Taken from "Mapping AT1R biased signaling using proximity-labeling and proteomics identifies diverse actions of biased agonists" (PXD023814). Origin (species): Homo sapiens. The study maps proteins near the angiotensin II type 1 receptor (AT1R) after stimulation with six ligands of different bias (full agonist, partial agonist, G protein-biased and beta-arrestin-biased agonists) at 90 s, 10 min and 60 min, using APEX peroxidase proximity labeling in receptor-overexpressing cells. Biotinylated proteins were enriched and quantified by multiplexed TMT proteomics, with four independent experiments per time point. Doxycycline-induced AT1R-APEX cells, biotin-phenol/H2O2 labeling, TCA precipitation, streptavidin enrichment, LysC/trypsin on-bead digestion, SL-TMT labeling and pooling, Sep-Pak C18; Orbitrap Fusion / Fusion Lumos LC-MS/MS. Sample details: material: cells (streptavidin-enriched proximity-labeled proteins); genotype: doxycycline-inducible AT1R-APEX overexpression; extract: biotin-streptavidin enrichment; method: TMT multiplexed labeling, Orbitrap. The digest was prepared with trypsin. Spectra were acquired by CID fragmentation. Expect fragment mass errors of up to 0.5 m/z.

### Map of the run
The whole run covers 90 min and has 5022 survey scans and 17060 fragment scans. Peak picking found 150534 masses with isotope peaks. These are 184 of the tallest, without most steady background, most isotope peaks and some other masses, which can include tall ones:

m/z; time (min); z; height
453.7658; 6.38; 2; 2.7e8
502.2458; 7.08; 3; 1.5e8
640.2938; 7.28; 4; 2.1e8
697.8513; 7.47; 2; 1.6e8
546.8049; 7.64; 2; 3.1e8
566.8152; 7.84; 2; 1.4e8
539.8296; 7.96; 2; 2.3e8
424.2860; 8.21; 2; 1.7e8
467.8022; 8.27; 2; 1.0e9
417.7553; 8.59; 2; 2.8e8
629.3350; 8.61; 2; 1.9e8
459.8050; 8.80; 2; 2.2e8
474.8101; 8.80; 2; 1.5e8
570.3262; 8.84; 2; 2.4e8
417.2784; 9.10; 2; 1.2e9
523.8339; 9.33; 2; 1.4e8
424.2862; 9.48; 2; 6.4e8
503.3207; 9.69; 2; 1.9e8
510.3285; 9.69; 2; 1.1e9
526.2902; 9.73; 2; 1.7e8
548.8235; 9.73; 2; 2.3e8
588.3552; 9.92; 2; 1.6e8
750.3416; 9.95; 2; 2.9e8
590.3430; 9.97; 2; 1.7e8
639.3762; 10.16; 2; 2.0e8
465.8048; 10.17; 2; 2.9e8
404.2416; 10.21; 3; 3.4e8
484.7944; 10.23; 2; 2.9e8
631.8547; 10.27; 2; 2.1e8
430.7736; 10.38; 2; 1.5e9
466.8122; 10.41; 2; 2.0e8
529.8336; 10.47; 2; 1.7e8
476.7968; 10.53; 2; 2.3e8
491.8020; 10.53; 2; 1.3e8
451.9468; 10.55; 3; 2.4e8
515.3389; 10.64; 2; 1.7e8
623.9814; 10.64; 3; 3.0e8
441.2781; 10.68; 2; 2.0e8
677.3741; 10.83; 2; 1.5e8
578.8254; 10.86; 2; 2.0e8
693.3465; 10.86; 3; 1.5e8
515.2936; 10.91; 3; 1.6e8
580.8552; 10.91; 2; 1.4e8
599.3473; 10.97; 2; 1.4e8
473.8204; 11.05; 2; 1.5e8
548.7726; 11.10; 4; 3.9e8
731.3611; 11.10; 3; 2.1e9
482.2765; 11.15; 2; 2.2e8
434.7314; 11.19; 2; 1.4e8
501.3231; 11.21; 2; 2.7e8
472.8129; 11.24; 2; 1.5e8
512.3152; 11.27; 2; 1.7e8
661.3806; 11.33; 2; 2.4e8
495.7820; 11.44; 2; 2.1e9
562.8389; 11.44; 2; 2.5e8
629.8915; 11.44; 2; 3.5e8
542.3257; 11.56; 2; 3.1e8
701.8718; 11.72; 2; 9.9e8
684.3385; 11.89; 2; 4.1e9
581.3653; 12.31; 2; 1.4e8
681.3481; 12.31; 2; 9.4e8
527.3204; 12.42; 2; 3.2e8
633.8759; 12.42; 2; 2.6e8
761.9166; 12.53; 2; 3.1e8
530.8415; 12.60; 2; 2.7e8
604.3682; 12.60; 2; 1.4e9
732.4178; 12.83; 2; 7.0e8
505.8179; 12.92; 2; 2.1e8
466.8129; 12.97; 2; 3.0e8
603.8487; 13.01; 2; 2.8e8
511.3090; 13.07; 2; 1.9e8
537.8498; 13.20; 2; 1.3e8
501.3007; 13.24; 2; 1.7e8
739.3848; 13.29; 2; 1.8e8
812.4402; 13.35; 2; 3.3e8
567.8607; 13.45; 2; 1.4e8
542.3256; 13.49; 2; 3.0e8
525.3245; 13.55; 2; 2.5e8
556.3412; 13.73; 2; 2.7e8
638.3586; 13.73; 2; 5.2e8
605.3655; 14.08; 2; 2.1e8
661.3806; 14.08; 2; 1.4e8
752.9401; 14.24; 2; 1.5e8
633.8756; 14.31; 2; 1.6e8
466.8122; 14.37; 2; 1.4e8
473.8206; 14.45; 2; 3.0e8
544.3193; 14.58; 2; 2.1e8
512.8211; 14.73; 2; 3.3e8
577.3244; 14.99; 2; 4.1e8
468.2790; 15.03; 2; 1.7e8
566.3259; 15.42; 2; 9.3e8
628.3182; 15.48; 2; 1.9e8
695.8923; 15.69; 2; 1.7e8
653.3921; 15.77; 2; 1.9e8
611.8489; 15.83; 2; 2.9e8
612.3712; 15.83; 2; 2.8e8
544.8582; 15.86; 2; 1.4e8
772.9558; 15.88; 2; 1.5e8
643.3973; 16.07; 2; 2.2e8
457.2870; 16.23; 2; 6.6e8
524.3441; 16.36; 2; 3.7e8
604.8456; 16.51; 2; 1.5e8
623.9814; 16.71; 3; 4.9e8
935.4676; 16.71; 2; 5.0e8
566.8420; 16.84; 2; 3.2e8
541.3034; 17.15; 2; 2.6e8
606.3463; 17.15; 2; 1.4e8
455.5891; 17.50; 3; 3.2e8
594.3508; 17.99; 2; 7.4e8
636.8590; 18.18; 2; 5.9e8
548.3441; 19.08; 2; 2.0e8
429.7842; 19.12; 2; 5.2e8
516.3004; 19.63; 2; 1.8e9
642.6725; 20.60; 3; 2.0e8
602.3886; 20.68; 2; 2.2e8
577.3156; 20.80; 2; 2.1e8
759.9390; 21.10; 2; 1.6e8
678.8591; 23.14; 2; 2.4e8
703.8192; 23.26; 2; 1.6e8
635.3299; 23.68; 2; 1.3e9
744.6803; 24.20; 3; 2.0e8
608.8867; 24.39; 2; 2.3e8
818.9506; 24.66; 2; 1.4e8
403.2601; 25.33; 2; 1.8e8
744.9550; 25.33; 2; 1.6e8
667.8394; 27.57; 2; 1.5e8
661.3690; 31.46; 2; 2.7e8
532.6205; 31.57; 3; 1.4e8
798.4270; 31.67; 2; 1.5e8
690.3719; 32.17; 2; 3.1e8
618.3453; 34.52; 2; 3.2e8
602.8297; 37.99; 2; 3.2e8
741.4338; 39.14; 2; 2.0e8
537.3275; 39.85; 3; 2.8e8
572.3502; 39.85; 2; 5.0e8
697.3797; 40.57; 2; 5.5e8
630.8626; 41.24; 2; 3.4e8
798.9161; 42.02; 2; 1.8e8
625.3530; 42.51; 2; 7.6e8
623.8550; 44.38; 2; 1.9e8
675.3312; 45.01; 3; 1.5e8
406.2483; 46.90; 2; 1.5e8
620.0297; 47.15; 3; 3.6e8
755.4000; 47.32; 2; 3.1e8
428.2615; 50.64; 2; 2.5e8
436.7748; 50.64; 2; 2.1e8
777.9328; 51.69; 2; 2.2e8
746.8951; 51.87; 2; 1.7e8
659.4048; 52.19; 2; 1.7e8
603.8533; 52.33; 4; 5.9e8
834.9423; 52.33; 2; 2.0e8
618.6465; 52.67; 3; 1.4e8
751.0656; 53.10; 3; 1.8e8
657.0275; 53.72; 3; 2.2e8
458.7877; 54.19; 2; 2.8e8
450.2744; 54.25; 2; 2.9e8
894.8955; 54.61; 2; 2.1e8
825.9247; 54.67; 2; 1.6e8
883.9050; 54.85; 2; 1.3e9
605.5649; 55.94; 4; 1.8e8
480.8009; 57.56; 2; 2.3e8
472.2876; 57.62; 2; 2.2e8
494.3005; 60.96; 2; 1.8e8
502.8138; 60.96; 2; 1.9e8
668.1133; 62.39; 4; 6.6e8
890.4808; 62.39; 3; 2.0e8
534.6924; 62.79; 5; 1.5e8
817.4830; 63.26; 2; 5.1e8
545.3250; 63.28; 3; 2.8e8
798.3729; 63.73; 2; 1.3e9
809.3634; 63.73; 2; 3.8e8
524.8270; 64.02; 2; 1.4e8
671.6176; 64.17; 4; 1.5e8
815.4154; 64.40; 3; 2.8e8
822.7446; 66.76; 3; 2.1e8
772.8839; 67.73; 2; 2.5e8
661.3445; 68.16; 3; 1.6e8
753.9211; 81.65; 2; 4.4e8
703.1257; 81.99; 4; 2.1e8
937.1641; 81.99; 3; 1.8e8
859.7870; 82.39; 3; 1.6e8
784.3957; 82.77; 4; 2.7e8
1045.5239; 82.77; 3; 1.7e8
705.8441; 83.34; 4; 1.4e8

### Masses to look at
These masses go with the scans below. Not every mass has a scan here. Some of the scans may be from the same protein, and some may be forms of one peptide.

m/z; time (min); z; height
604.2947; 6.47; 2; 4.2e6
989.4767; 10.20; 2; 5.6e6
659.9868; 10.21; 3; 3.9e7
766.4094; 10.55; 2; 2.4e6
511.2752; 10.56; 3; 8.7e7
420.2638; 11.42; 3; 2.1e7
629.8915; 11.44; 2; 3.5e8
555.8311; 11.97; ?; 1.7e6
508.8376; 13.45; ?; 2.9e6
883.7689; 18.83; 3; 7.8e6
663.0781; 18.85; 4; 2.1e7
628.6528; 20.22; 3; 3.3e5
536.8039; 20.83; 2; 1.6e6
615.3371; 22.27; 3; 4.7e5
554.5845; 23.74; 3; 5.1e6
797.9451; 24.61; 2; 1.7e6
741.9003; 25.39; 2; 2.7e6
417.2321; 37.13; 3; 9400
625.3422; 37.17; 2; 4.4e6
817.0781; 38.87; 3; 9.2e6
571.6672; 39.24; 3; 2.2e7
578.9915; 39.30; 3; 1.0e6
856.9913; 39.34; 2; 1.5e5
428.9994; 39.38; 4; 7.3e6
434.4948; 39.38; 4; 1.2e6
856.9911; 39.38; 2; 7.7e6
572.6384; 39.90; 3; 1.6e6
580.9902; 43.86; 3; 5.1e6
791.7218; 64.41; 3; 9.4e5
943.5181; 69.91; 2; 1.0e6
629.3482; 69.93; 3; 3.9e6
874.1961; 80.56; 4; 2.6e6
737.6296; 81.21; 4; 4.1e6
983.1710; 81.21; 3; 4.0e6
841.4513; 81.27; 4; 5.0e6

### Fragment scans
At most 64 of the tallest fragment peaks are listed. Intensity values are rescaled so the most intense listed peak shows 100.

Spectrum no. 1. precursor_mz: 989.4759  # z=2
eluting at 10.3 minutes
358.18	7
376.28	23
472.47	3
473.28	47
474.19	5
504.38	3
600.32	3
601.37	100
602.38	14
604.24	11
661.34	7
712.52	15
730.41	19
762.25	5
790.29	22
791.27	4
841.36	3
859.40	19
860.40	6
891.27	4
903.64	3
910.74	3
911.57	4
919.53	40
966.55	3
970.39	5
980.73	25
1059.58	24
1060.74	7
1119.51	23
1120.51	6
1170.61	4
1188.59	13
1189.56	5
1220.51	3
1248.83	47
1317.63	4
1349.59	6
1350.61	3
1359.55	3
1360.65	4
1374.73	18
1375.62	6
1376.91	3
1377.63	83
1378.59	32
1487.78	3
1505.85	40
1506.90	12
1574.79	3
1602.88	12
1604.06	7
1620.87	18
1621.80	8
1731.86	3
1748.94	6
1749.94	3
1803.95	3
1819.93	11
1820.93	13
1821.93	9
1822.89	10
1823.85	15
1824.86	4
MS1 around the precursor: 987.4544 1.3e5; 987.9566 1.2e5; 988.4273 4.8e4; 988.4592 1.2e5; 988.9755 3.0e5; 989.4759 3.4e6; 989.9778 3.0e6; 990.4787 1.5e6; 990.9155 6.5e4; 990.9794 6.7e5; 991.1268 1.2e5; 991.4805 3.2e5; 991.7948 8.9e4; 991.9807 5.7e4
Top candidate: [TMT6plex]-QDMGEEAEEEPQK[TMT6plex] (near certain)
Protein: Band 4.1-like protein 2 (EPB41L2, O43491)
Peaks accounted for: 358.18: b1, 376.28: y1, 473.28: b2, 474.19: b2 M+1, 504.38: y2, 601.37: y3, 602.38: y3 M+1, 604.24: b3, 661.34: b4, 712.52: y4-H2O, 730.41: y4, 762.25: a5, 790.29: b5, 791.27: b5 M+1, 841.36: y5-H2O, 859.40: y5, 860.40: y5 M+1, 919.53: b6, 970.39: y6-H2O, 980.73: prec-H2O^2+, 1059.58: y7, 1060.74: y7 M+1, 1119.51: b8, 1120.51: b8 M+1, 1170.61: y8-H2O, 1188.59: y8, 1189.56: y8 M+1, 1220.51: a9, 1248.83: b9, 1317.63: y9, 1349.59: a10, 1359.55: b10-H2O, 1360.65: b10-NH3, 1374.73: y10, 1375.62: y10 M+1, 1377.63: b10, 1378.59: b10 M+1, 1487.78: y11-H2O, 1505.85: y11, 1506.90: y11 M+1, 1574.79: a12, 1602.88: b12 or y12-H2O, 1620.87: y12, 1621.80: y12 M+1

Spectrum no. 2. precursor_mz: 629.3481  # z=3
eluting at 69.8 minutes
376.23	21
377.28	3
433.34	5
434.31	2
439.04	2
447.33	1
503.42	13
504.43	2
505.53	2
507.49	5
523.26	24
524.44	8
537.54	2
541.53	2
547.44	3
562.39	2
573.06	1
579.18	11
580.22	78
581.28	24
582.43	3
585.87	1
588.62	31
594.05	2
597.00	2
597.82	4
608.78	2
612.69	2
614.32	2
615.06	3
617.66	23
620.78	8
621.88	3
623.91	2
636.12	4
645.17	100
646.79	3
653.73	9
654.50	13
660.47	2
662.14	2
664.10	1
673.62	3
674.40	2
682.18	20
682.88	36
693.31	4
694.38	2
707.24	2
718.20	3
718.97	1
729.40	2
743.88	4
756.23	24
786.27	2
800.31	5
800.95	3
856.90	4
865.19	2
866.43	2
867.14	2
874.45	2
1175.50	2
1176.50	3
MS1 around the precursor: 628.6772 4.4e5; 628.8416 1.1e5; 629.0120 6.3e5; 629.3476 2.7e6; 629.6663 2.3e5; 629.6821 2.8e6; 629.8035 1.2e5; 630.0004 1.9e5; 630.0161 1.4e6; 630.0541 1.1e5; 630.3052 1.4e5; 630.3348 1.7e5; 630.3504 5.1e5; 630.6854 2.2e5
Top candidate: [TMT6plex]-ELEQFESTIGFK[TMT6plex] (near certain)
Protein: Band 4.1-like protein 2 (EPB41L2, O43491)
Peaks accounted for: 376.23: y1, 377.28: y1 M+1, 503.42: b6^2+, 523.26: y2, 524.44: y2 M+1, 579.18: y8^2+, 580.22: y3, 581.28: y3 M+1, 588.62: b8-H2O^2+, 645.17: b9-H2O^2+, 653.73: b9^2+, 682.18: b10^2+, 693.31: y4, 694.38: y4 M+1, 729.40: b4, 756.23: b11^2+, 1175.50: b8-H2O

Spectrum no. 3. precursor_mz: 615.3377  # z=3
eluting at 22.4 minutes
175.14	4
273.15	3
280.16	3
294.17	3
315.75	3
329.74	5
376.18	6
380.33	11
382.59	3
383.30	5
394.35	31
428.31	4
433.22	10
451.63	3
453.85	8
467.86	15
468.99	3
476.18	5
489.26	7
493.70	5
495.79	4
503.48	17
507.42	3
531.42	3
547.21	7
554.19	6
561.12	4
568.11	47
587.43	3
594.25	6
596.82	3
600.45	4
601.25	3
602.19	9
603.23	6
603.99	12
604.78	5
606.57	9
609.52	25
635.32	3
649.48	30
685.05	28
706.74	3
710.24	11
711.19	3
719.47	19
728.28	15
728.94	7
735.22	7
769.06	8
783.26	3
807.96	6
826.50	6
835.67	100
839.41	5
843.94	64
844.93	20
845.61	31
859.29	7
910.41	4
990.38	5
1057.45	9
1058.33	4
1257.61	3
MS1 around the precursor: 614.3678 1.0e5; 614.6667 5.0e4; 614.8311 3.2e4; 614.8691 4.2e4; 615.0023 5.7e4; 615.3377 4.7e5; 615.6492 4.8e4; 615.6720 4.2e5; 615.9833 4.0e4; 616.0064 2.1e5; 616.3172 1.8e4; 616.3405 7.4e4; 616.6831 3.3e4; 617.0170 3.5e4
Top candidate: [TMT6plex]-K[TMT6plex]AEFAEYASVDR (near certain)
Protein: Phosphoprotein associated with glycosphingolipid-enriched microdomains 1 (PAG1, Q9NWQ8)
Peaks accounted for: 175.14: y1, 273.15: y2-NH3, 294.17: b1^2+, 329.74: b2^2+, 394.35: b3^2+, 467.86: b4^2+, 476.18: y4, 503.48: b5^2+, 547.21: y5, 568.11: b6^2+, 587.43: b1, 609.52: prec-H2O^3+, 649.48: b7^2+, 685.05: b8^2+, 710.24: y6, 711.19: y6 M+1, 719.47: b9-H2O^2+, 728.28: b9^2+, 769.06: b10-H2O^2+, 835.67: b11^2+, 839.41: y7, 910.41: y8, 1057.45: y9, 1058.33: y9 M+1, 1257.61: y11

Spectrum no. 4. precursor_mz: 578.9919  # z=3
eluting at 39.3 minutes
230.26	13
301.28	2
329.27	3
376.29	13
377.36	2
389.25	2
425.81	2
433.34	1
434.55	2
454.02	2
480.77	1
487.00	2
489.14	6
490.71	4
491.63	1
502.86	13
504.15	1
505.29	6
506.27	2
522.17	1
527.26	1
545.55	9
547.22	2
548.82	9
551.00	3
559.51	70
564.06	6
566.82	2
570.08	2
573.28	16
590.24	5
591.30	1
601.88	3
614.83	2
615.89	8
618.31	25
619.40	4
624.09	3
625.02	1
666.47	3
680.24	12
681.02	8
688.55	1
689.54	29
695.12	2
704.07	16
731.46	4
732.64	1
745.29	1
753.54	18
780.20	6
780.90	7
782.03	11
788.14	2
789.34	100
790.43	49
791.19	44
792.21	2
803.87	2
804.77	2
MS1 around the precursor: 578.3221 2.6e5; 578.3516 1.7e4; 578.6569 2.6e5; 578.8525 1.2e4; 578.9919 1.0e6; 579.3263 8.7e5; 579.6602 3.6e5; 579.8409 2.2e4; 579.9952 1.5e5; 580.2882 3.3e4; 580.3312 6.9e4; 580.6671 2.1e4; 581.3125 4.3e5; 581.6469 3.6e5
Top candidate: [TMT6plex]-VC[Carbamidomethyl]EHLNLLEK[TMT6plex] with a sodium ion in place of a proton (+21.982 Da); the site is not settled (very likely)
Protein: Band 4.1-like protein 2 (EPB41L2, O43491) (or a close relative)
Peaks accounted for: 329.27: b1, 376.29: y1, 489.14: b2, 490.71: y6^2+, 559.51: y7^2+, 573.28: prec-H2O^3+, 590.24: a3, 618.31: b3, 619.40: b3 M+1, 624.09: y8^2+, 680.24: b9^2+, 704.07: y9^2+, 753.54: y4

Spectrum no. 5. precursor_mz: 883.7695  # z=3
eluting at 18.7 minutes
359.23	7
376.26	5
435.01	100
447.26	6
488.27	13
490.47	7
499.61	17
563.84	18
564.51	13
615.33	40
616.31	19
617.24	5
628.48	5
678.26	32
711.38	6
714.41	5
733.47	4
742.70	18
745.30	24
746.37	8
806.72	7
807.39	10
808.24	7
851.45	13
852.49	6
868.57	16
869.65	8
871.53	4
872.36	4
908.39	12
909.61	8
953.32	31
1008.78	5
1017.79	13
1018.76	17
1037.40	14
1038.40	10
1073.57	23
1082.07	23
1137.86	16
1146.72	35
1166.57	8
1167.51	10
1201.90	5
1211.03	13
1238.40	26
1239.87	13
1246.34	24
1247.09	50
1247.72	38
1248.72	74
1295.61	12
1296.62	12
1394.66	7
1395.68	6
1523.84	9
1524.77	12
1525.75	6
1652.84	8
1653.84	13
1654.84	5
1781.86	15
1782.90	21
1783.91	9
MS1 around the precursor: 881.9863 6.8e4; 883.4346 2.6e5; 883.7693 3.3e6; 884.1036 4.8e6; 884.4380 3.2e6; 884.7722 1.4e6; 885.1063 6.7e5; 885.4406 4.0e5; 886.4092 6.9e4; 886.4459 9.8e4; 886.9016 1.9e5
Top candidate: [TMT6plex]-EEQEYEEEVEEEPRPAAK[TMT6plex] (near certain)
Protein: Band 4.1-like protein 2 (EPB41L2, O43491)
Peaks accounted for: 376.26: y1, 435.01: y6^2+, 447.26: y2, 488.27: b2, 499.61: y7^2+, 563.84: y8^2+, 615.33: y4, 628.48: y9^2+, 678.26: y10^2+, 733.47: y11-H2O^2+, 742.70: y11^2+, 745.30: b4, 746.37: b4 M+1, 807.39: y12^2+, 851.45: y6-NH3, 852.49: y6-NH3 M+1, 868.57: y6, 869.65: y6 M+1, 871.53: y13^2+, 908.39: b5, 953.32: y14^2+, 1017.79: y15^2+ or b14^2+, 1037.40: b6, 1038.40: b6 M+1, 1166.57: b7, 1295.61: b8, 1394.66: b9, 1395.68: b9 M+1, 1652.84: b11, 1781.86: b12

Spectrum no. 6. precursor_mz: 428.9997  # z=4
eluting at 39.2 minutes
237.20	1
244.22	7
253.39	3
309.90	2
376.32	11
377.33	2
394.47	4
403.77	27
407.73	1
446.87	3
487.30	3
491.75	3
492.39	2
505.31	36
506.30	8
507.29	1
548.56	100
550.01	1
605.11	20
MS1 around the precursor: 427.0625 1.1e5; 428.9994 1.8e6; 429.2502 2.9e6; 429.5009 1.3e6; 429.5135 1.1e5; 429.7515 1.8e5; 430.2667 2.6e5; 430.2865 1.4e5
Top candidate: [TMT6plex]-VC[Carbamidomethyl]EHLNLLEK[TMT6plex] (very likely)
Protein: Band 4.1-like protein 2 (EPB41L2, O43491) (or a close relative)
Peaks accounted for: 253.39: y2^2+, 376.32: y1, 377.33: y1 M+1, 487.30: y2-H2O, 491.75: b6^2+, 505.31: y2, 506.30: y2 M+1, 548.56: y7^2+ or b7^2+, 605.11: b8^2+

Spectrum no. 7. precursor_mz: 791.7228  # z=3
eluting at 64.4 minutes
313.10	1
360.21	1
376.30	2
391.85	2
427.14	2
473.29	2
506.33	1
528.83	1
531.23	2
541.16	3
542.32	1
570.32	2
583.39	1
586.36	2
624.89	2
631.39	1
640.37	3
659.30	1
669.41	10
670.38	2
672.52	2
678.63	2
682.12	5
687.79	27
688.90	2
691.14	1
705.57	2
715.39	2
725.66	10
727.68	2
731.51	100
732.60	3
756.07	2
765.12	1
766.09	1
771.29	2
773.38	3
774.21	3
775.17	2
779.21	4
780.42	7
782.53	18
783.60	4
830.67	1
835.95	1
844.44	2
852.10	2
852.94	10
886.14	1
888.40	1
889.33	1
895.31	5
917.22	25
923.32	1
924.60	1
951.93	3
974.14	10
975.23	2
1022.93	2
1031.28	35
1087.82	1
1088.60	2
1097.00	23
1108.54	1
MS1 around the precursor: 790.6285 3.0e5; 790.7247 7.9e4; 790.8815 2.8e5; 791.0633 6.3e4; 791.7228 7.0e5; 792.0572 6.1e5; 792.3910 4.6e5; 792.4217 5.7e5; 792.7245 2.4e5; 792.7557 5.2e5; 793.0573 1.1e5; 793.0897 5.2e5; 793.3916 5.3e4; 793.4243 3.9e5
Top candidate: [TMT6plex]-LGGIVLPNDGQC[Carbamidomethyl]HLENNMY (near certain)
Protein: Integrin beta-1 (ITGB1, P05556)
Peaks accounted for: 541.16: y4, 542.32: y4 M+1, 669.41: b5, 782.53: b6, 783.60: b6 M+1, 852.94: y14^2+ or b14^2+, 917.22: b15^2+, 974.14: b16^2+, 1031.28: b17^2+, 1097.00: b18^2+

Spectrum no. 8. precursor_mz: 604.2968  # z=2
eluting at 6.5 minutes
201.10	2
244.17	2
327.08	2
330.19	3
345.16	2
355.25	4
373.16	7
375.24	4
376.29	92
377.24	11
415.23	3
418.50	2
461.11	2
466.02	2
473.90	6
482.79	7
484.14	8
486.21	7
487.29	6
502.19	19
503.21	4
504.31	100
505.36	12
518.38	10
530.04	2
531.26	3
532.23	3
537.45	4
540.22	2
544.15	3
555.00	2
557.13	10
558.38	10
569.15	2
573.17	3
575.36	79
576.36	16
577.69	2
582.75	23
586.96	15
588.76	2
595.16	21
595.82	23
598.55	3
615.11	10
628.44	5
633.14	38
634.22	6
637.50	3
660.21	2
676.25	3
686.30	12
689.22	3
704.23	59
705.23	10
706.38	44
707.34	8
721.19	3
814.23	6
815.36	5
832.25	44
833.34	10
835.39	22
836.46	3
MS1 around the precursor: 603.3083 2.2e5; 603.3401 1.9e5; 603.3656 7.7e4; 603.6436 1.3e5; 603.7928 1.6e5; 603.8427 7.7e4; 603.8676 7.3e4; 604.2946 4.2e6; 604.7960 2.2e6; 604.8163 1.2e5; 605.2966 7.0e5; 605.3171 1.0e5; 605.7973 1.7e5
Top candidate: GDAEEMAQK[TMT6plex] (near certain)
Protein: Band 4.1-like protein 2 (EPB41L2, O43491)
Peaks accounted for: 373.16: b4, 376.29: y1, 377.24: y1 M+1, 484.14: b5-H2O, 502.19: b5, 503.21: b5 M+1, 504.31: y2, 505.36: y2 M+1, 518.38: y7^2+, 558.38: y3-NH3, 575.36: y3, 576.36: y3 M+1, 595.16: prec-H2O^2+, 615.11: b6-H2O, 633.14: b6, 634.22: b6 M+1, 676.25: a7, 686.30: b7-H2O, 704.23: b7, 705.23: b7 M+1, 706.38: y4, 707.34: y4 M+1, 814.23: b8-H2O, 832.25: b8, 833.34: b8 M+1, 835.39: y5, 836.46: y5 M+1

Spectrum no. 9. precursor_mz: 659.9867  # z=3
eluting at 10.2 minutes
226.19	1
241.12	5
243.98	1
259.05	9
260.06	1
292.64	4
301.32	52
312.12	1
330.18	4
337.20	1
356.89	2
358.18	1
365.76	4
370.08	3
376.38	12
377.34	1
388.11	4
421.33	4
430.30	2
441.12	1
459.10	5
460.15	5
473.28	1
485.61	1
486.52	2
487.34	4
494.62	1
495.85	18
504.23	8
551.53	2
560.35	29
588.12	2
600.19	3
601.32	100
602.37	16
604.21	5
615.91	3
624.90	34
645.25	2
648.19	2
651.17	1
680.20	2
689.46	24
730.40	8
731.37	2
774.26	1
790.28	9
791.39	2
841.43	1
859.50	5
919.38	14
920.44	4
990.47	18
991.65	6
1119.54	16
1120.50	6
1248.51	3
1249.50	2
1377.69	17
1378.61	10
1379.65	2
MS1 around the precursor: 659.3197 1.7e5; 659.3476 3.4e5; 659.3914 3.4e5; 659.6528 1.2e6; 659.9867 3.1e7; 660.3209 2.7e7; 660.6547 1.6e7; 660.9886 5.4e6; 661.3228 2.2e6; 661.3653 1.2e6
Same neutral mass as scan 1, in a different charge state and at about the same time. Shared peaks include that scan's b8, b9, b10, y1, y2, y3, y4 and y5.
Top candidate: [TMT6plex]-QDMGEEAEEEPQK[TMT6plex] (near certain)
Protein: Band 4.1-like protein 2 (EPB41L2, O43491)
Peaks accounted for: 301.32: y3^2+, 330.18: a1, 365.76: y4^2+, 376.38: y1, 377.34: y1 M+1, 430.30: y5^2+, 495.85: b7^2+, 504.23: y2, 560.35: b8^2+, 601.32: y3, 602.37: y3 M+1, 604.21: b3, 615.91: b9-H2O^2+, 624.90: b9^2+, 689.46: b10^2+, 730.40: y4, 731.37: y4 M+1, 790.28: b5, 791.39: b5 M+1, 859.50: y5, 919.38: b6, 920.44: b6 M+1, 990.47: b7, 991.65: b7 M+1, 1119.54: b8, 1120.50: b8 M+1, 1248.51: b9, 1249.50: b9 M+1, 1377.69: b10, 1378.61: b10 M+1

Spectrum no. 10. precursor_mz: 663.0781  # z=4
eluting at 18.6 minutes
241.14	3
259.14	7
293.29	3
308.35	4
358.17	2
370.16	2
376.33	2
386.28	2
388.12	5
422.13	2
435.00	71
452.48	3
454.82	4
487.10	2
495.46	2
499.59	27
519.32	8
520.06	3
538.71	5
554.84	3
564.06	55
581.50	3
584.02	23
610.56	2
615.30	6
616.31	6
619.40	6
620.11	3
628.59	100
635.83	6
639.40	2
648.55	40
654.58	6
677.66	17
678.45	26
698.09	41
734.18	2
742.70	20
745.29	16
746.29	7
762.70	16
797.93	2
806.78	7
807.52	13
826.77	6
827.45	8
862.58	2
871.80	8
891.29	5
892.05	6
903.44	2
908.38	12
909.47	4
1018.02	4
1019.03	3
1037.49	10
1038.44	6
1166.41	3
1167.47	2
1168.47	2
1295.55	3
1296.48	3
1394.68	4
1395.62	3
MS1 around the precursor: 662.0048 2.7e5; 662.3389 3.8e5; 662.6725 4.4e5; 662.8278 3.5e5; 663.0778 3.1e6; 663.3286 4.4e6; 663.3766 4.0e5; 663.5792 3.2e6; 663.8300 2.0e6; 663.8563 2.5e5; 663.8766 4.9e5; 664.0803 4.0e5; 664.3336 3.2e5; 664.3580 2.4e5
Same neutral mass as scan 5, in a different charge state and at about the same time. The peaks in common include scan 5's y1, y4, y6^2+, y7^2+, y8^2+, y9^2+, y11^2+ and y13^2+.
Top candidate: [TMT6plex]-EEQEYEEEVEEEPRPAAK[TMT6plex] (near certain)
Protein: Band 4.1-like protein 2 (EPB41L2, O43491)
Peaks accounted for: 308.35: y4^2+, 358.17: y1-H2O, 376.33: y1, 435.00: y6^2+, 499.59: y7^2+, 519.32: b6^2+, 564.06: y8^2+, 584.02: b7^2+, 615.30: y4, 616.31: b3, 619.40: y9-H2O^2+, 628.59: y9^2+, 648.55: b8^2+, 677.66: y10^2+, 698.09: b9^2+, 742.70: y11^2+, 745.29: b4, 746.29: b4 M+1, 762.70: b10^2+, 797.93: y12-H2O^2+, 826.77: b11^2+, 871.80: y13^2+, 908.38: b5, 909.47: b5 M+1, 1037.49: b6, 1038.44: b6 M+1, 1166.41: b7, 1167.47: b7 M+1, 1295.55: b8, 1394.68: b9, 1395.62: b9 M+1

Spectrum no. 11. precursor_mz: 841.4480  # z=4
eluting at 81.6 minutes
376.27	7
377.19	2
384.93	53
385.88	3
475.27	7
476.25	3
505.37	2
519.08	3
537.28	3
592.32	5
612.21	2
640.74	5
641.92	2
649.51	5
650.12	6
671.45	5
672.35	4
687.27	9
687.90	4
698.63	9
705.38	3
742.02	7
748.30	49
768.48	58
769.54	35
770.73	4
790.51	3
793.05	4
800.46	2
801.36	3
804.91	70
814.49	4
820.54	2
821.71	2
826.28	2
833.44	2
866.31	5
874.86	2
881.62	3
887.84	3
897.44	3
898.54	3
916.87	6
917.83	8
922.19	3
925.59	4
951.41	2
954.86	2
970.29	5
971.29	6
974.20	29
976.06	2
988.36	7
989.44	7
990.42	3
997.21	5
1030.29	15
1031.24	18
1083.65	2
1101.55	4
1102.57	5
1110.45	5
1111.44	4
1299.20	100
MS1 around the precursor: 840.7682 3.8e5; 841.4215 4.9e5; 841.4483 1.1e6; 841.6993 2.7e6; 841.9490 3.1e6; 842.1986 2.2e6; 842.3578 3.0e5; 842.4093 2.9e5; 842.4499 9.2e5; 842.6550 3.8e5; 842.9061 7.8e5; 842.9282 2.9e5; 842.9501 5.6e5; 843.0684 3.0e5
Top candidate: [TMT6plex]-VN[Deamidated]GEVSHVDIDVLPQIIC[Carbamidomethyl]C[Carbamidomethyl]SEPPVVK[TMT6plex] (very likely)
Protein: Band 4.1-like protein 2 (EPB41L2, O43491)
Peaks accounted for: 376.27: y1, 377.19: y1 M+1, 384.93: y5^2+, 475.27: y2, 476.25: y2 M+1, 671.45: y4, 698.63: b11^2+, 748.30: b12^2+, 768.48: y5, 769.54: y5 M+1, 804.91: b13^2+, 897.44: y6, 1030.29: b17^2+

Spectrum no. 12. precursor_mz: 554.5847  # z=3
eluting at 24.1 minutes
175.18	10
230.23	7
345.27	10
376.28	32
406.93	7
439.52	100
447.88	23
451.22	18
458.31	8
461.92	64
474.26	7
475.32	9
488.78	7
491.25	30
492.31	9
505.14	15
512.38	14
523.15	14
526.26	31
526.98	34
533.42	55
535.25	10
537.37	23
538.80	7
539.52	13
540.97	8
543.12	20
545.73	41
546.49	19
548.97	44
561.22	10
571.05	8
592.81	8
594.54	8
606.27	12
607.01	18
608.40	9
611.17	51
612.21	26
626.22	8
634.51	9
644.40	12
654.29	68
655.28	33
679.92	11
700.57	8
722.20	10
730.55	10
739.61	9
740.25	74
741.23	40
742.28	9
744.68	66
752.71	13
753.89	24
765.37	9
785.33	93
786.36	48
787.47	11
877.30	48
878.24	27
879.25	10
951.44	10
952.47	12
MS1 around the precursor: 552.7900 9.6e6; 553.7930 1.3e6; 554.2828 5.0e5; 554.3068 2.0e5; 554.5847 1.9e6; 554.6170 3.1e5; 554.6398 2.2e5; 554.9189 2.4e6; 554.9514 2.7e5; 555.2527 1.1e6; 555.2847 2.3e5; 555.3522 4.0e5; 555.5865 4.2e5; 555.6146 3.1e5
Top candidate: [TMT6plex]-FNYMHEC[Carbamidomethyl]FER (near certain)
Protein: Sorting nexin-27 (SNX27, Q96L92)
Peaks accounted for: 175.18: y1, 439.52: y6^2+, 451.22: y3, 461.92: b5^2+, 474.26: b2-NH3, 491.25: b2, 492.31: b2 M+1, 505.14: y7^2+, 526.26: b6^2+, 606.27: b7^2+, 611.17: y4, 612.21: y4 M+1, 626.22: a3, 654.29: b3, 655.28: b3 M+1, 679.92: b8^2+, 722.20: y5-H2O, 740.25: y5, 741.23: y5 M+1, 744.68: b9^2+, 785.33: b4, 786.36: b4 M+1, 877.30: y6, 878.24: y6 M+1

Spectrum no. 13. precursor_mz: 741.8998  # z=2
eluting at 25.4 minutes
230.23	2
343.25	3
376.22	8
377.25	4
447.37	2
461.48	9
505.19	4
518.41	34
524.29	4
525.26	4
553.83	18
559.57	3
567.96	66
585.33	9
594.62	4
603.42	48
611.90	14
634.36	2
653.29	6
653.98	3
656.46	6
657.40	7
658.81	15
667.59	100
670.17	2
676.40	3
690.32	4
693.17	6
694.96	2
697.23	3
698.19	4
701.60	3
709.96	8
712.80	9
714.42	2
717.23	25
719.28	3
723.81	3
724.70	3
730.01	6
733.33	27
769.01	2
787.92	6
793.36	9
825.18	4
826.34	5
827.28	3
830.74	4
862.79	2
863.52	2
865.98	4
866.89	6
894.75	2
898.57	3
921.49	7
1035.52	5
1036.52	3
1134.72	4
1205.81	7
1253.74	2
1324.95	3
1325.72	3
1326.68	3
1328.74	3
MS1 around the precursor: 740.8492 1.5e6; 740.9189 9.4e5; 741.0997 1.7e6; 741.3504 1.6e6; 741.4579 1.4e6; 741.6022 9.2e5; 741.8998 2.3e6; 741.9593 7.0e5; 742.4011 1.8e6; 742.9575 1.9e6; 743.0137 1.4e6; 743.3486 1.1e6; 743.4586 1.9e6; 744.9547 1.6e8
Top candidate: [TMT6plex]-ILEAHQNVAQM (near certain)
Protein: Fermitin family homolog 2 (FERMT2, Q96AC1) (or a close relative)
Peaks accounted for: 343.25: b1, 461.48: b6^2+, 518.41: b7^2+, 567.96: b8^2+, 585.33: b3, 603.42: b9^2+, 656.46: b4, 667.59: b10^2+, 690.32: y6, 793.36: b5, 898.57: y8, 921.49: b6, 1035.52: b7, 1036.52: b7 M+1, 1134.72: b8, 1205.81: b9

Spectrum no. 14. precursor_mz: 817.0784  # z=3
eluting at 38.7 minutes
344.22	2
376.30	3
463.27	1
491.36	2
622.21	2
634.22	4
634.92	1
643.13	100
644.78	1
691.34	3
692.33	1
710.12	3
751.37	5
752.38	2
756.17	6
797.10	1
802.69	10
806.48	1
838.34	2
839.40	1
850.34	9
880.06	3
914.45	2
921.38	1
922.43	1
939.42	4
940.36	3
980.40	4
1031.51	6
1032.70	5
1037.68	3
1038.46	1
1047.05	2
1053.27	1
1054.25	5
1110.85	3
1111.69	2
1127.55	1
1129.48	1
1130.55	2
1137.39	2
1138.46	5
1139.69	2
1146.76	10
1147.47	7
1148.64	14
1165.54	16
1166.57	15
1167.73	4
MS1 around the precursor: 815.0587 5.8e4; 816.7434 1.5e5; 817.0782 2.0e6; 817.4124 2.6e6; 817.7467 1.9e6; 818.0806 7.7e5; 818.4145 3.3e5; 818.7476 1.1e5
Top candidate: [TMT6plex]-NFMESTPEPRPNEWEK[TMT6plex] (near certain)
Protein: Band 4.1-like protein 2 (EPB41L2, O43491)
Peaks accounted for: 376.30: y1, 491.36: b2, 643.13: y8^2+, 691.34: y3, 692.33: y3 M+1, 710.12: b10^2+, 751.37: b4, 752.38: b4 M+1, 756.17: y10^2+, 850.34: y12^2+, 880.06: b13^2+, 939.42: b6, 940.36: b6 M+1, 1031.51: y6, 1032.70: y6 M+1, 1037.68: b15^2+, 1147.47: b8-H2O, 1165.54: b8

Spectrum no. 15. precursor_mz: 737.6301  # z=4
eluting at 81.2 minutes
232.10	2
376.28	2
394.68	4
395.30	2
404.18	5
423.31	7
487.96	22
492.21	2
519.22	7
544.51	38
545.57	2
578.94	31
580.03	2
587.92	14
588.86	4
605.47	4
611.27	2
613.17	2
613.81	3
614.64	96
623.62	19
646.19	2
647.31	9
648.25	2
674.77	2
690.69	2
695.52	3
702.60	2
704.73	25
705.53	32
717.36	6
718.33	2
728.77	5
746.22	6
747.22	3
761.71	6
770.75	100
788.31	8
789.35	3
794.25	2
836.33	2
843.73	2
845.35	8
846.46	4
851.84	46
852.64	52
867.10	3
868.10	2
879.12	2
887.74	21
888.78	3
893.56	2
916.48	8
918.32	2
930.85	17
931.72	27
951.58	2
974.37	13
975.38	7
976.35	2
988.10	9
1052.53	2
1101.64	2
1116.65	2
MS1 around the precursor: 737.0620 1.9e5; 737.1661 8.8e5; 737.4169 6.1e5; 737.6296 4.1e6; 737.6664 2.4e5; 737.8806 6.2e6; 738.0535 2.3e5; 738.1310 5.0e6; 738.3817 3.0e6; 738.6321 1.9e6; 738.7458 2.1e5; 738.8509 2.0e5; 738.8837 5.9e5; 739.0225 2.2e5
Top candidate: [TMT6plex]-DFPGAAGEISAYGPGLVSIAVVQDGDGR (near certain)
Protein: Band 4.1-like protein 2 (EPB41L2, O43491)
Peaks accounted for: 232.10: y2, 404.18: y4, 487.96: b8^2+, 492.21: b2, 519.22: y5, 544.51: b9^2+, 587.92: b10^2+, 623.62: b11^2+, 646.19: b4, 647.31: y6, 648.25: y6 M+1, 704.73: b12^2+, 717.36: b5, 718.33: b5 M+1, 746.22: y7, 747.22: y7 M+1, 770.75: y16^2+, 788.31: b6, 789.35: b6 M+1, 851.84: y17^2+, 867.10: b16^2+, 887.74: y18^2+, 930.85: y19^2+, 974.37: b8, 975.38: b8 M+1, 1101.64: b21^2+

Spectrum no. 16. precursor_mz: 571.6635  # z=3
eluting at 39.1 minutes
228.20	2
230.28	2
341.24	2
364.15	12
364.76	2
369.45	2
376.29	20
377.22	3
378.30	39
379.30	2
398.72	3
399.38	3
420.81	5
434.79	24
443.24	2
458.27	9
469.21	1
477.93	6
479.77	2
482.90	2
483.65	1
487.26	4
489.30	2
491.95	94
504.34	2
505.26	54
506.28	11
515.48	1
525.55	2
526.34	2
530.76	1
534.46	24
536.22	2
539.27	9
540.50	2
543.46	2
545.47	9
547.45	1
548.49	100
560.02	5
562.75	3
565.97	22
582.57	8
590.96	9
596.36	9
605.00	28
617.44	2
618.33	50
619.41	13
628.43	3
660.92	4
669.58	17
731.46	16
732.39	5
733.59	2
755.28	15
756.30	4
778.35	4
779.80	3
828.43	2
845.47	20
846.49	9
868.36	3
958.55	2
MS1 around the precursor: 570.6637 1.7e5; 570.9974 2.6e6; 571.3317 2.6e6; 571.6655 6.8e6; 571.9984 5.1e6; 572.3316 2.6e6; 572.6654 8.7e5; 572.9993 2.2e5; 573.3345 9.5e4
Same neutral mass as scan 6, at another charge and at about the same time. The peaks in common include that scan's b6^2+, b8^2+, y1 and y2.
Top candidate: [TMT6plex]-VC[Carbamidomethyl]EHLNLLEK[TMT6plex] (near certain)
Protein: Band 4.1-like protein 2 (EPB41L2, O43491) (or a close relative)
Peaks accounted for: 376.29: y1, 377.22: y1 M+1, 378.30: b4^2+, 434.79: b5^2+, 479.77: y6^2+, 487.26: y2-H2O, 491.95: b6^2+, 505.26: y2, 506.28: y2 M+1, 539.27: b7-H2O^2+ or y7-H2O^2+, 548.49: y7^2+ or b7^2+, 565.97: prec-H2O^3+, 605.00: b8^2+, 618.33: y3, 619.41: y3 M+1, 669.58: b9^2+, 731.46: y4, 732.39: y4 M+1, 755.28: b4, 756.30: b4 M+1, 845.47: y5, 846.49: y5 M+1, 868.36: b5, 958.55: y6

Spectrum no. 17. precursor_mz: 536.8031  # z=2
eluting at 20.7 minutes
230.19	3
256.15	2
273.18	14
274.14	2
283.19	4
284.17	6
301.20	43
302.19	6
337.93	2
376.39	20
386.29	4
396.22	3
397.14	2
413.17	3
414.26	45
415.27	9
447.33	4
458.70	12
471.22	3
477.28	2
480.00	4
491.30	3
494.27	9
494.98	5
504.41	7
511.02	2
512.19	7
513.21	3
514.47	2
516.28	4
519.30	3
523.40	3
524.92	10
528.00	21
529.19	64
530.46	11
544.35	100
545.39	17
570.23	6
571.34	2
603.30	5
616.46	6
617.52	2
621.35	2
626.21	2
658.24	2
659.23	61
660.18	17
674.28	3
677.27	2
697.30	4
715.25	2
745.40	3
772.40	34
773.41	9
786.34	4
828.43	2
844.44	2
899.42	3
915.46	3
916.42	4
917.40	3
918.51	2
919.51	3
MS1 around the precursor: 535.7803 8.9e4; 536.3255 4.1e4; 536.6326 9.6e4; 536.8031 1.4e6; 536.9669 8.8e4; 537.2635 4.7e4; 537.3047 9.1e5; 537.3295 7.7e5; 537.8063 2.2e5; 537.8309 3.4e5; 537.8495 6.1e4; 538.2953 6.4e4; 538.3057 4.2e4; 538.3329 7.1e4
Top candidate: NWLDPAK[TMT6plex] (near certain)
Protein: Band 4.1-like protein 2 (EPB41L2, O43491) (or a close relative)
Peaks accounted for: 273.18: a2, 283.19: b2-H2O, 284.17: b2-NH3, 301.20: b2, 376.39: y1, 386.29: a3, 396.22: b3-H2O, 414.26: b3, 415.27: b3 M+1, 447.33: y2, 512.19: b4-NH3, 513.21: b4-NH3 M+1, 528.00: prec-H2O^2+, 529.19: b4, 544.35: y3, 545.39: y3 M+1, 659.23: y4, 660.18: y4 M+1, 697.30: b6, 772.40: y5, 773.41: y5 M+1

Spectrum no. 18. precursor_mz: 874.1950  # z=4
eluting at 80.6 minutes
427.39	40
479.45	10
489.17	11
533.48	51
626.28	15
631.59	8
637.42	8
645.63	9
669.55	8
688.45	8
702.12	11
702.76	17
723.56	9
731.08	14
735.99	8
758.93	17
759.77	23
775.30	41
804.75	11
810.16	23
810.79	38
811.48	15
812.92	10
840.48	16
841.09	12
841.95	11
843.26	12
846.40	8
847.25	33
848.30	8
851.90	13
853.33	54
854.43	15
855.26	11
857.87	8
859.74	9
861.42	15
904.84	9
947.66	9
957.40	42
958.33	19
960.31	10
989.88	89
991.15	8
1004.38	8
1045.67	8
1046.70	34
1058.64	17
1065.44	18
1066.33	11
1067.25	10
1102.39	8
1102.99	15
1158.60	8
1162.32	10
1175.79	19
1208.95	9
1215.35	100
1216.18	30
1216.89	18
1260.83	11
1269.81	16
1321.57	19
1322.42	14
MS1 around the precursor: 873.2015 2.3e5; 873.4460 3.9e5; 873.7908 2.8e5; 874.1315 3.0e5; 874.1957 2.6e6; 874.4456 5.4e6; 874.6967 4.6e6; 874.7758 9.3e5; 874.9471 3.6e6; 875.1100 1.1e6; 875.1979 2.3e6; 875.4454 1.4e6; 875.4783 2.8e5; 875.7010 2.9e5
Top candidate: [TMT6plex]-MQHLNPDPQLIPEQITTDITPEC[Carbamidomethyl]LVSPR with a sodium ion in place of a proton (+21.982 Da); the site is not settled (toss-up)
Protein: Fermitin family homolog 2 (FERMT2, Q96AC1), if the peptide is right
Peaks accounted for: 427.39: b5^2+, 479.45: y8^2+, 489.17: b2, 533.48: b7^2+, 626.28: b3, 735.99: y13-H2O^2+, 758.93: b11^2+, 843.26: y7-NH3, 853.33: b5, 854.43: b5 M+1, 957.40: y8, 958.33: y8 M+1, 989.88: y17^2+, 1058.64: y9, 1065.44: b7, 1066.33: b7 M+1, 1102.99: y19^2+, 1162.32: b18^2+ or b8, 1215.35: y21^2+, 1321.57: y23^2+

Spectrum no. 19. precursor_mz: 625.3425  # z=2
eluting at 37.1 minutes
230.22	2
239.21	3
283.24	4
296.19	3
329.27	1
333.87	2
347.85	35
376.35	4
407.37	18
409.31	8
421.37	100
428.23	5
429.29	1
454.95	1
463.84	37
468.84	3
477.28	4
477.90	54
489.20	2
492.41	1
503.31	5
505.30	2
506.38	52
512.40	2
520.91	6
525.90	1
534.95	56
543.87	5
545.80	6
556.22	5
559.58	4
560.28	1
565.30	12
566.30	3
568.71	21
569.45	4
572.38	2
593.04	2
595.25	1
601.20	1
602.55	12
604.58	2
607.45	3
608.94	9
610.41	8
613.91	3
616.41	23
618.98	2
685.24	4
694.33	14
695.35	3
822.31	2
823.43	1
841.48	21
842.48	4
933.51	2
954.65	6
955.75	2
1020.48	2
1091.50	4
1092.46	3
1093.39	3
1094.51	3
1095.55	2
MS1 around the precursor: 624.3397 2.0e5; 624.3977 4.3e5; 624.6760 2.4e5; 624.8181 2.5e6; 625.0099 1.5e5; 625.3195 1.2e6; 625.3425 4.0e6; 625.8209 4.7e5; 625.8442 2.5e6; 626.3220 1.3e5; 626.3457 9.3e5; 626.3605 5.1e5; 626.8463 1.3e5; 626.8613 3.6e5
Top candidate: [TMT6plex]-VVHEFIGGY (near certain)
Protein: Fermitin family homolog 2 (FERMT2, Q96AC1)
Peaks accounted for: 296.19: y3, 347.85: b4^2+, 409.31: y4, 421.37: b5^2+, 428.23: b2, 429.29: b2 M+1, 477.90: b6^2+, 506.38: b7^2+, 534.95: b8^2+, 556.22: y5, 565.30: b3, 566.30: b3 M+1, 616.41: prec-H2O^2+, 685.24: y6, 694.33: b4, 695.35: b4 M+1, 841.48: b5, 842.48: b5 M+1, 954.65: b6, 955.75: b6 M+1

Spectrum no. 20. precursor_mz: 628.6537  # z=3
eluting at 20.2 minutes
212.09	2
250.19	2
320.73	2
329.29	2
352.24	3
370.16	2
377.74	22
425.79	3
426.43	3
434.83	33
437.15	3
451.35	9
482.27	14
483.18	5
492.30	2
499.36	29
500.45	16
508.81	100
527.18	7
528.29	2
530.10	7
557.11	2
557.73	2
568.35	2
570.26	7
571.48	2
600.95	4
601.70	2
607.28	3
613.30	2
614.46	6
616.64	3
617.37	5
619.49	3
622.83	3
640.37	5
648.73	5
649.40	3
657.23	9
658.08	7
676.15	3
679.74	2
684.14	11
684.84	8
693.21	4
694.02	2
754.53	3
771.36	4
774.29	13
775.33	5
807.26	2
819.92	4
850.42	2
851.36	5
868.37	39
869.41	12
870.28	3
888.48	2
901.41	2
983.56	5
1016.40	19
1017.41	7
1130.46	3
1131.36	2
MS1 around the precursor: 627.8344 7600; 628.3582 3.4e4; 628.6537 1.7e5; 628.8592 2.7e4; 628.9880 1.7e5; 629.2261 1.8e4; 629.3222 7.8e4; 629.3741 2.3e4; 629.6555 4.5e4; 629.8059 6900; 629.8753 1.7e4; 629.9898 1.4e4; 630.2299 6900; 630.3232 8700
Top candidate: [TMT6plex]-C[Carbamidomethyl]HLNFDPNSAPGVAR (near certain)
Protein: Suppressor of cytokine signaling 6 (SOCS6, O14544)
Peaks accounted for: 250.19: y5^2+, 377.74: b4^2+ or y8-NH3^2+, 434.83: y9^2+, 451.35: b5^2+, 482.27: y5-NH3, 492.30: y10^2+, 499.36: y5, 508.81: b6^2+, 527.18: b2, 528.29: b2 M+1, 570.26: y6, 640.37: b3, 657.23: y7, 684.14: b10-H2O^2+, 693.21: b10^2+, 771.36: y8, 819.92: b13^2+, 851.36: y9-NH3, 868.37: y9, 869.41: y9 M+1, 901.41: b5, 983.56: y10, 1016.40: b6, 1017.41: b6 M+1, 1130.46: y11, 1131.36: y11 M+1

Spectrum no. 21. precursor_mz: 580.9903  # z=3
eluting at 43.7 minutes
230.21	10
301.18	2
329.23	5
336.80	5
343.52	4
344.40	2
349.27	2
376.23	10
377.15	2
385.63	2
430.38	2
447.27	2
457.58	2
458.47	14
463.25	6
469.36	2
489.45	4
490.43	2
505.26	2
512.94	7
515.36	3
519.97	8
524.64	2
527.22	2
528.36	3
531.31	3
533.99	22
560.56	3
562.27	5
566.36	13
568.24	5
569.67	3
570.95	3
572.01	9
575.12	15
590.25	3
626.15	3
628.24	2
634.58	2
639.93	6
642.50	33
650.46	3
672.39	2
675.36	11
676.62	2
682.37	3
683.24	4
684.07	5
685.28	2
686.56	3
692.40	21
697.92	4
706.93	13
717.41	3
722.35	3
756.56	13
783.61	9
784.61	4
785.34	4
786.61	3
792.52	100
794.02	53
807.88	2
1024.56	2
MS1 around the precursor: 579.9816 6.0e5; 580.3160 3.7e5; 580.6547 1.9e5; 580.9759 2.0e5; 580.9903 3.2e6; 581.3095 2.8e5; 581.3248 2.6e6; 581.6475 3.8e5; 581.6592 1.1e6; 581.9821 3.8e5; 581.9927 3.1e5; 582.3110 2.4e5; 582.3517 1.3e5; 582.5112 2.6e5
Top candidate: [TMT6plex]-VEMQPTELVSK[TMT6plex] plus a sodium ion in place of a proton (+21.982 Da), site not determined (very likely)
Protein: Band 4.1-like protein 2 (EPB41L2, O43491)
Peaks accounted for: 301.18: a1, 329.23: b1, 376.23: y1, 377.15: y1 M+1, 458.47: b6^2+, 463.25: y2, 512.94: y7^2+, 533.99: b7^2+, 562.27: y3, 575.12: prec-H2O^3+, 590.25: b8^2+, 639.93: b9^2+, 642.50: y9^2+, 675.36: y4, 706.93: y10^2+, 717.41: b4, 1024.56: y7

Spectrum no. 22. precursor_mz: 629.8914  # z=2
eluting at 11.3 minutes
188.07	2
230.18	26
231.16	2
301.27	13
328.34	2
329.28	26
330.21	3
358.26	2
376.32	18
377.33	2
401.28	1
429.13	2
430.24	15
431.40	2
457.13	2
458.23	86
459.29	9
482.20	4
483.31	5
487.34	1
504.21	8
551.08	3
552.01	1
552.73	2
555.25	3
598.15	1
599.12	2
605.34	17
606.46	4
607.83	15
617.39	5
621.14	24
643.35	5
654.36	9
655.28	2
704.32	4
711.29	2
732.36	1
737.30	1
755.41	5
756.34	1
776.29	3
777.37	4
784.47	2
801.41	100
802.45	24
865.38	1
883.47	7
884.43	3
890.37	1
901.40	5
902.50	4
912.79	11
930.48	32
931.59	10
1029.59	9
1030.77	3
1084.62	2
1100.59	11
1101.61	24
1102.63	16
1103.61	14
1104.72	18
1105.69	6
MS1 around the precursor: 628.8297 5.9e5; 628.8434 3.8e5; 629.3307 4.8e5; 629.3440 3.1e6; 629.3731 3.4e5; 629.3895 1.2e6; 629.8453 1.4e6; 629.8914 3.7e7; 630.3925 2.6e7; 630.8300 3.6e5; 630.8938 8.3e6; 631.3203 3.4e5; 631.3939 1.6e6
Top candidate: [TMT6plex]-VEPVTQK[TMT6plex] (near certain)
Protein: Band 4.1-like protein 2 (EPB41L2, O43491)
Peaks accounted for: 301.27: a1, 329.28: b1, 376.32: y1, 377.33: y1 M+1, 430.24: a2, 458.23: b2, 459.29: b2 M+1, 504.21: y2, 555.25: b3, 605.34: y3, 606.46: y3 M+1, 621.14: prec-H2O^2+, 654.36: b4, 655.28: b4 M+1, 704.32: y4, 755.41: b5, 756.34: b5 M+1, 801.41: y5, 802.45: y5 M+1, 883.47: b6, 884.43: b6 M+1, 930.48: y6, 931.59: y6 M+1

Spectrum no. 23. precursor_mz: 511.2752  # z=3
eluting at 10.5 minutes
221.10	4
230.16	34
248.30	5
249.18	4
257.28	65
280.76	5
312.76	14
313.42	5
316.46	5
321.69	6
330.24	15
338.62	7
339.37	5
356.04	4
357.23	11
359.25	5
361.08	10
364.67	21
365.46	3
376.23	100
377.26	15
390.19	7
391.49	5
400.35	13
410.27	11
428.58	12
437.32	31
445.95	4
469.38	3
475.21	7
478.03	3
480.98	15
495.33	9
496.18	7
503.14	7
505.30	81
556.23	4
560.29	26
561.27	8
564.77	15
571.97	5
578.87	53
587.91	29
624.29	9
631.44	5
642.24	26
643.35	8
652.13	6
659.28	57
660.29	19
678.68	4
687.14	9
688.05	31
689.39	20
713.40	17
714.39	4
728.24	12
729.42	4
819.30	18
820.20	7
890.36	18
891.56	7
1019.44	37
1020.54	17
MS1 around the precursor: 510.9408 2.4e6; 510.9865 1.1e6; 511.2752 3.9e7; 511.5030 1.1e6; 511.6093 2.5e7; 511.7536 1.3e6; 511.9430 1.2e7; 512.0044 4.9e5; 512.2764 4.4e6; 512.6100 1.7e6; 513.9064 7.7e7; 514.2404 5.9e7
Top candidate: [TMT6plex]-C[Carbamidomethyl]LGVC[Carbamidomethyl]AEHK[TMT6plex] (near certain)
Protein: Integrin beta-1 (ITGB1, P05556)
Peaks accounted for: 257.28: y2^2+, 330.24: b4^2+, 357.23: y4^2+, 359.25: y1-NH3, 376.23: y1, 377.26: y1 M+1, 390.19: b1, 410.27: b5^2+, 437.32: y5^2+, 475.21: a2, 495.33: y2-H2O, 503.14: b2, 505.30: prec-H2O^3+, 560.29: b3, 561.27: b3 M+1, 571.97: y8^2+, 578.87: b8^2+, 624.29: y3-H2O, 642.24: y3, 643.35: y3 M+1, 659.28: b4, 660.29: b4 M+1, 713.40: y4, 714.39: y4 M+1, 819.30: b5, 820.20: b5 M+1, 890.36: b6, 1019.44: b7, 1020.54: b7 M+1

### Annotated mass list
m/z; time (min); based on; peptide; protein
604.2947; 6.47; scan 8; GDAEEMAQK[TMT6plex]; EPB41L2
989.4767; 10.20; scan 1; [TMT6plex]-QDMGEEAEEEPQK[TMT6plex]; EPB41L2
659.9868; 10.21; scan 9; [TMT6plex]-QDMGEEAEEEPQK[TMT6plex]; EPB41L2
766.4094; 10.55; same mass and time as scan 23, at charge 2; [TMT6plex]-C[Carbamidomethyl]LGVC[Carbamidomethyl]AEHK[TMT6plex]; ITGB1
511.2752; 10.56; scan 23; [TMT6plex]-C[Carbamidomethyl]LGVC[Carbamidomethyl]AEHK[TMT6plex]; ITGB1
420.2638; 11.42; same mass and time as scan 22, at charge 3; [TMT6plex]-VEPVTQK[TMT6plex]; EPB41L2
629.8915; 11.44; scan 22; [TMT6plex]-VEPVTQK[TMT6plex]; EPB41L2
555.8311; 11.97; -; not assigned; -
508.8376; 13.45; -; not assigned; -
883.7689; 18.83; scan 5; [TMT6plex]-EEQEYEEEVEEEPRPAAK[TMT6plex]; EPB41L2
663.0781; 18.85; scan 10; [TMT6plex]-EEQEYEEEVEEEPRPAAK[TMT6plex]; EPB41L2
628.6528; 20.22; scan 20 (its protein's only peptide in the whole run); [TMT6plex]-C[Carbamidomethyl]HLNFDPNSAPGVAR; SOCS6 (rests on one peptide)
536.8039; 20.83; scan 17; NWLDPAK[TMT6plex]; EPB41L2 (or a close relative)
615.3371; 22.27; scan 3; [TMT6plex]-K[TMT6plex]AEFAEYASVDR; PAG1
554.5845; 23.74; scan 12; [TMT6plex]-FNYMHEC[Carbamidomethyl]FER; SNX27
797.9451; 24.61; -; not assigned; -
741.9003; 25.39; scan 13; [TMT6plex]-ILEAHQNVAQM; FERMT2 (or a close relative)
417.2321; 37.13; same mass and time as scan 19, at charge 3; [TMT6plex]-VVHEFIGGY; FERMT2
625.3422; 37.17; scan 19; [TMT6plex]-VVHEFIGGY; FERMT2
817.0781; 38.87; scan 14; [TMT6plex]-NFMESTPEPRPNEWEK[TMT6plex]; EPB41L2
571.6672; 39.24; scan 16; [TMT6plex]-VC[Carbamidomethyl]EHLNLLEK[TMT6plex]; EPB41L2 (or a close relative)
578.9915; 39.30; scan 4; [TMT6plex]-VC[Carbamidomethyl]EHLNLLEK[TMT6plex] with a sodium ion in place of a proton (+21.982 Da); the site is not settled; EPB41L2 (or a close relative)
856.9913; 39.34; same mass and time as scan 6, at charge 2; [TMT6plex]-VC[Carbamidomethyl]EHLNLLEK[TMT6plex]; EPB41L2 (or a close relative)
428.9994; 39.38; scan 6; [TMT6plex]-VC[Carbamidomethyl]EHLNLLEK[TMT6plex]; EPB41L2 (or a close relative)
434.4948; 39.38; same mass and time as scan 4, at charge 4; [TMT6plex]-VC[Carbamidomethyl]EHLNLLEK[TMT6plex] with a sodium ion in place of a proton (+21.982 Da); the site is not settled; EPB41L2 (or a close relative)
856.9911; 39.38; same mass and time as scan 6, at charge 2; [TMT6plex]-VC[Carbamidomethyl]EHLNLLEK[TMT6plex]; EPB41L2 (or a close relative)
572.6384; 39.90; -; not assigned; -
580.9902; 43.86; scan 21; [TMT6plex]-VEMQPTELVSK[TMT6plex] with a sodium ion in place of a proton (+21.982 Da); the site is not settled; EPB41L2
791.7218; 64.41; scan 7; [TMT6plex]-LGGIVLPNDGQC[Carbamidomethyl]HLENNMY; ITGB1
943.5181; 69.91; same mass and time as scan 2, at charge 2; [TMT6plex]-ELEQFESTIGFK[TMT6plex]; EPB41L2
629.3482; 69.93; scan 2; [TMT6plex]-ELEQFESTIGFK[TMT6plex]; EPB41L2
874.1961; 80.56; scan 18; [TMT6plex]-MQHLNPDPQLIPEQITTDITPEC[Carbamidomethyl]LVSPR, carrying a sodium ion in place of a proton (+21.982 Da) at an undetermined site (only a guess); FERMT2, if the peptide is right
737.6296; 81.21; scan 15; [TMT6plex]-DFPGAAGEISAYGPGLVSIAVVQDGDGR; EPB41L2
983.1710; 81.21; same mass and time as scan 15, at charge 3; [TMT6plex]-DFPGAAGEISAYGPGLVSIAVVQDGDGR; EPB41L2
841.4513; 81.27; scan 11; [TMT6plex]-VN[Deamidated]GEVSHVDIDVLPQIIC[Carbamidomethyl]C[Carbamidomethyl]SEPPVVK[TMT6plex]; EPB41L2

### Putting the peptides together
- Scans 1, 2, 4, 5, 6, 8, 9, 10, 11, 14, 15, 16, 17, 21 and 22: 11 peptides of Band 4.1-like protein 2 (EPB41L2, O43491). These scans cover residues 127-135, 161-171, 247-256, 271-277, 463-474, 566-593, 654-669, 726-732, 769-786 and 836-874 of its 1005 residues. 2 of the peptides could also come from a close relative.
- Scans 7 and 23: 2 peptides of Integrin beta-1 (ITGB1, P05556). These scans cover residues 290-308 and 636-644 of its 798 residues.
- Scans 13 and 19: 2 peptides of Fermitin family homolog 2 (FERMT2, Q96AC1). These scans cover residues 539-549 and 645-653 of its 680 residues. 1 of the peptides could also come from a close relative. Scan 18 may belong here too.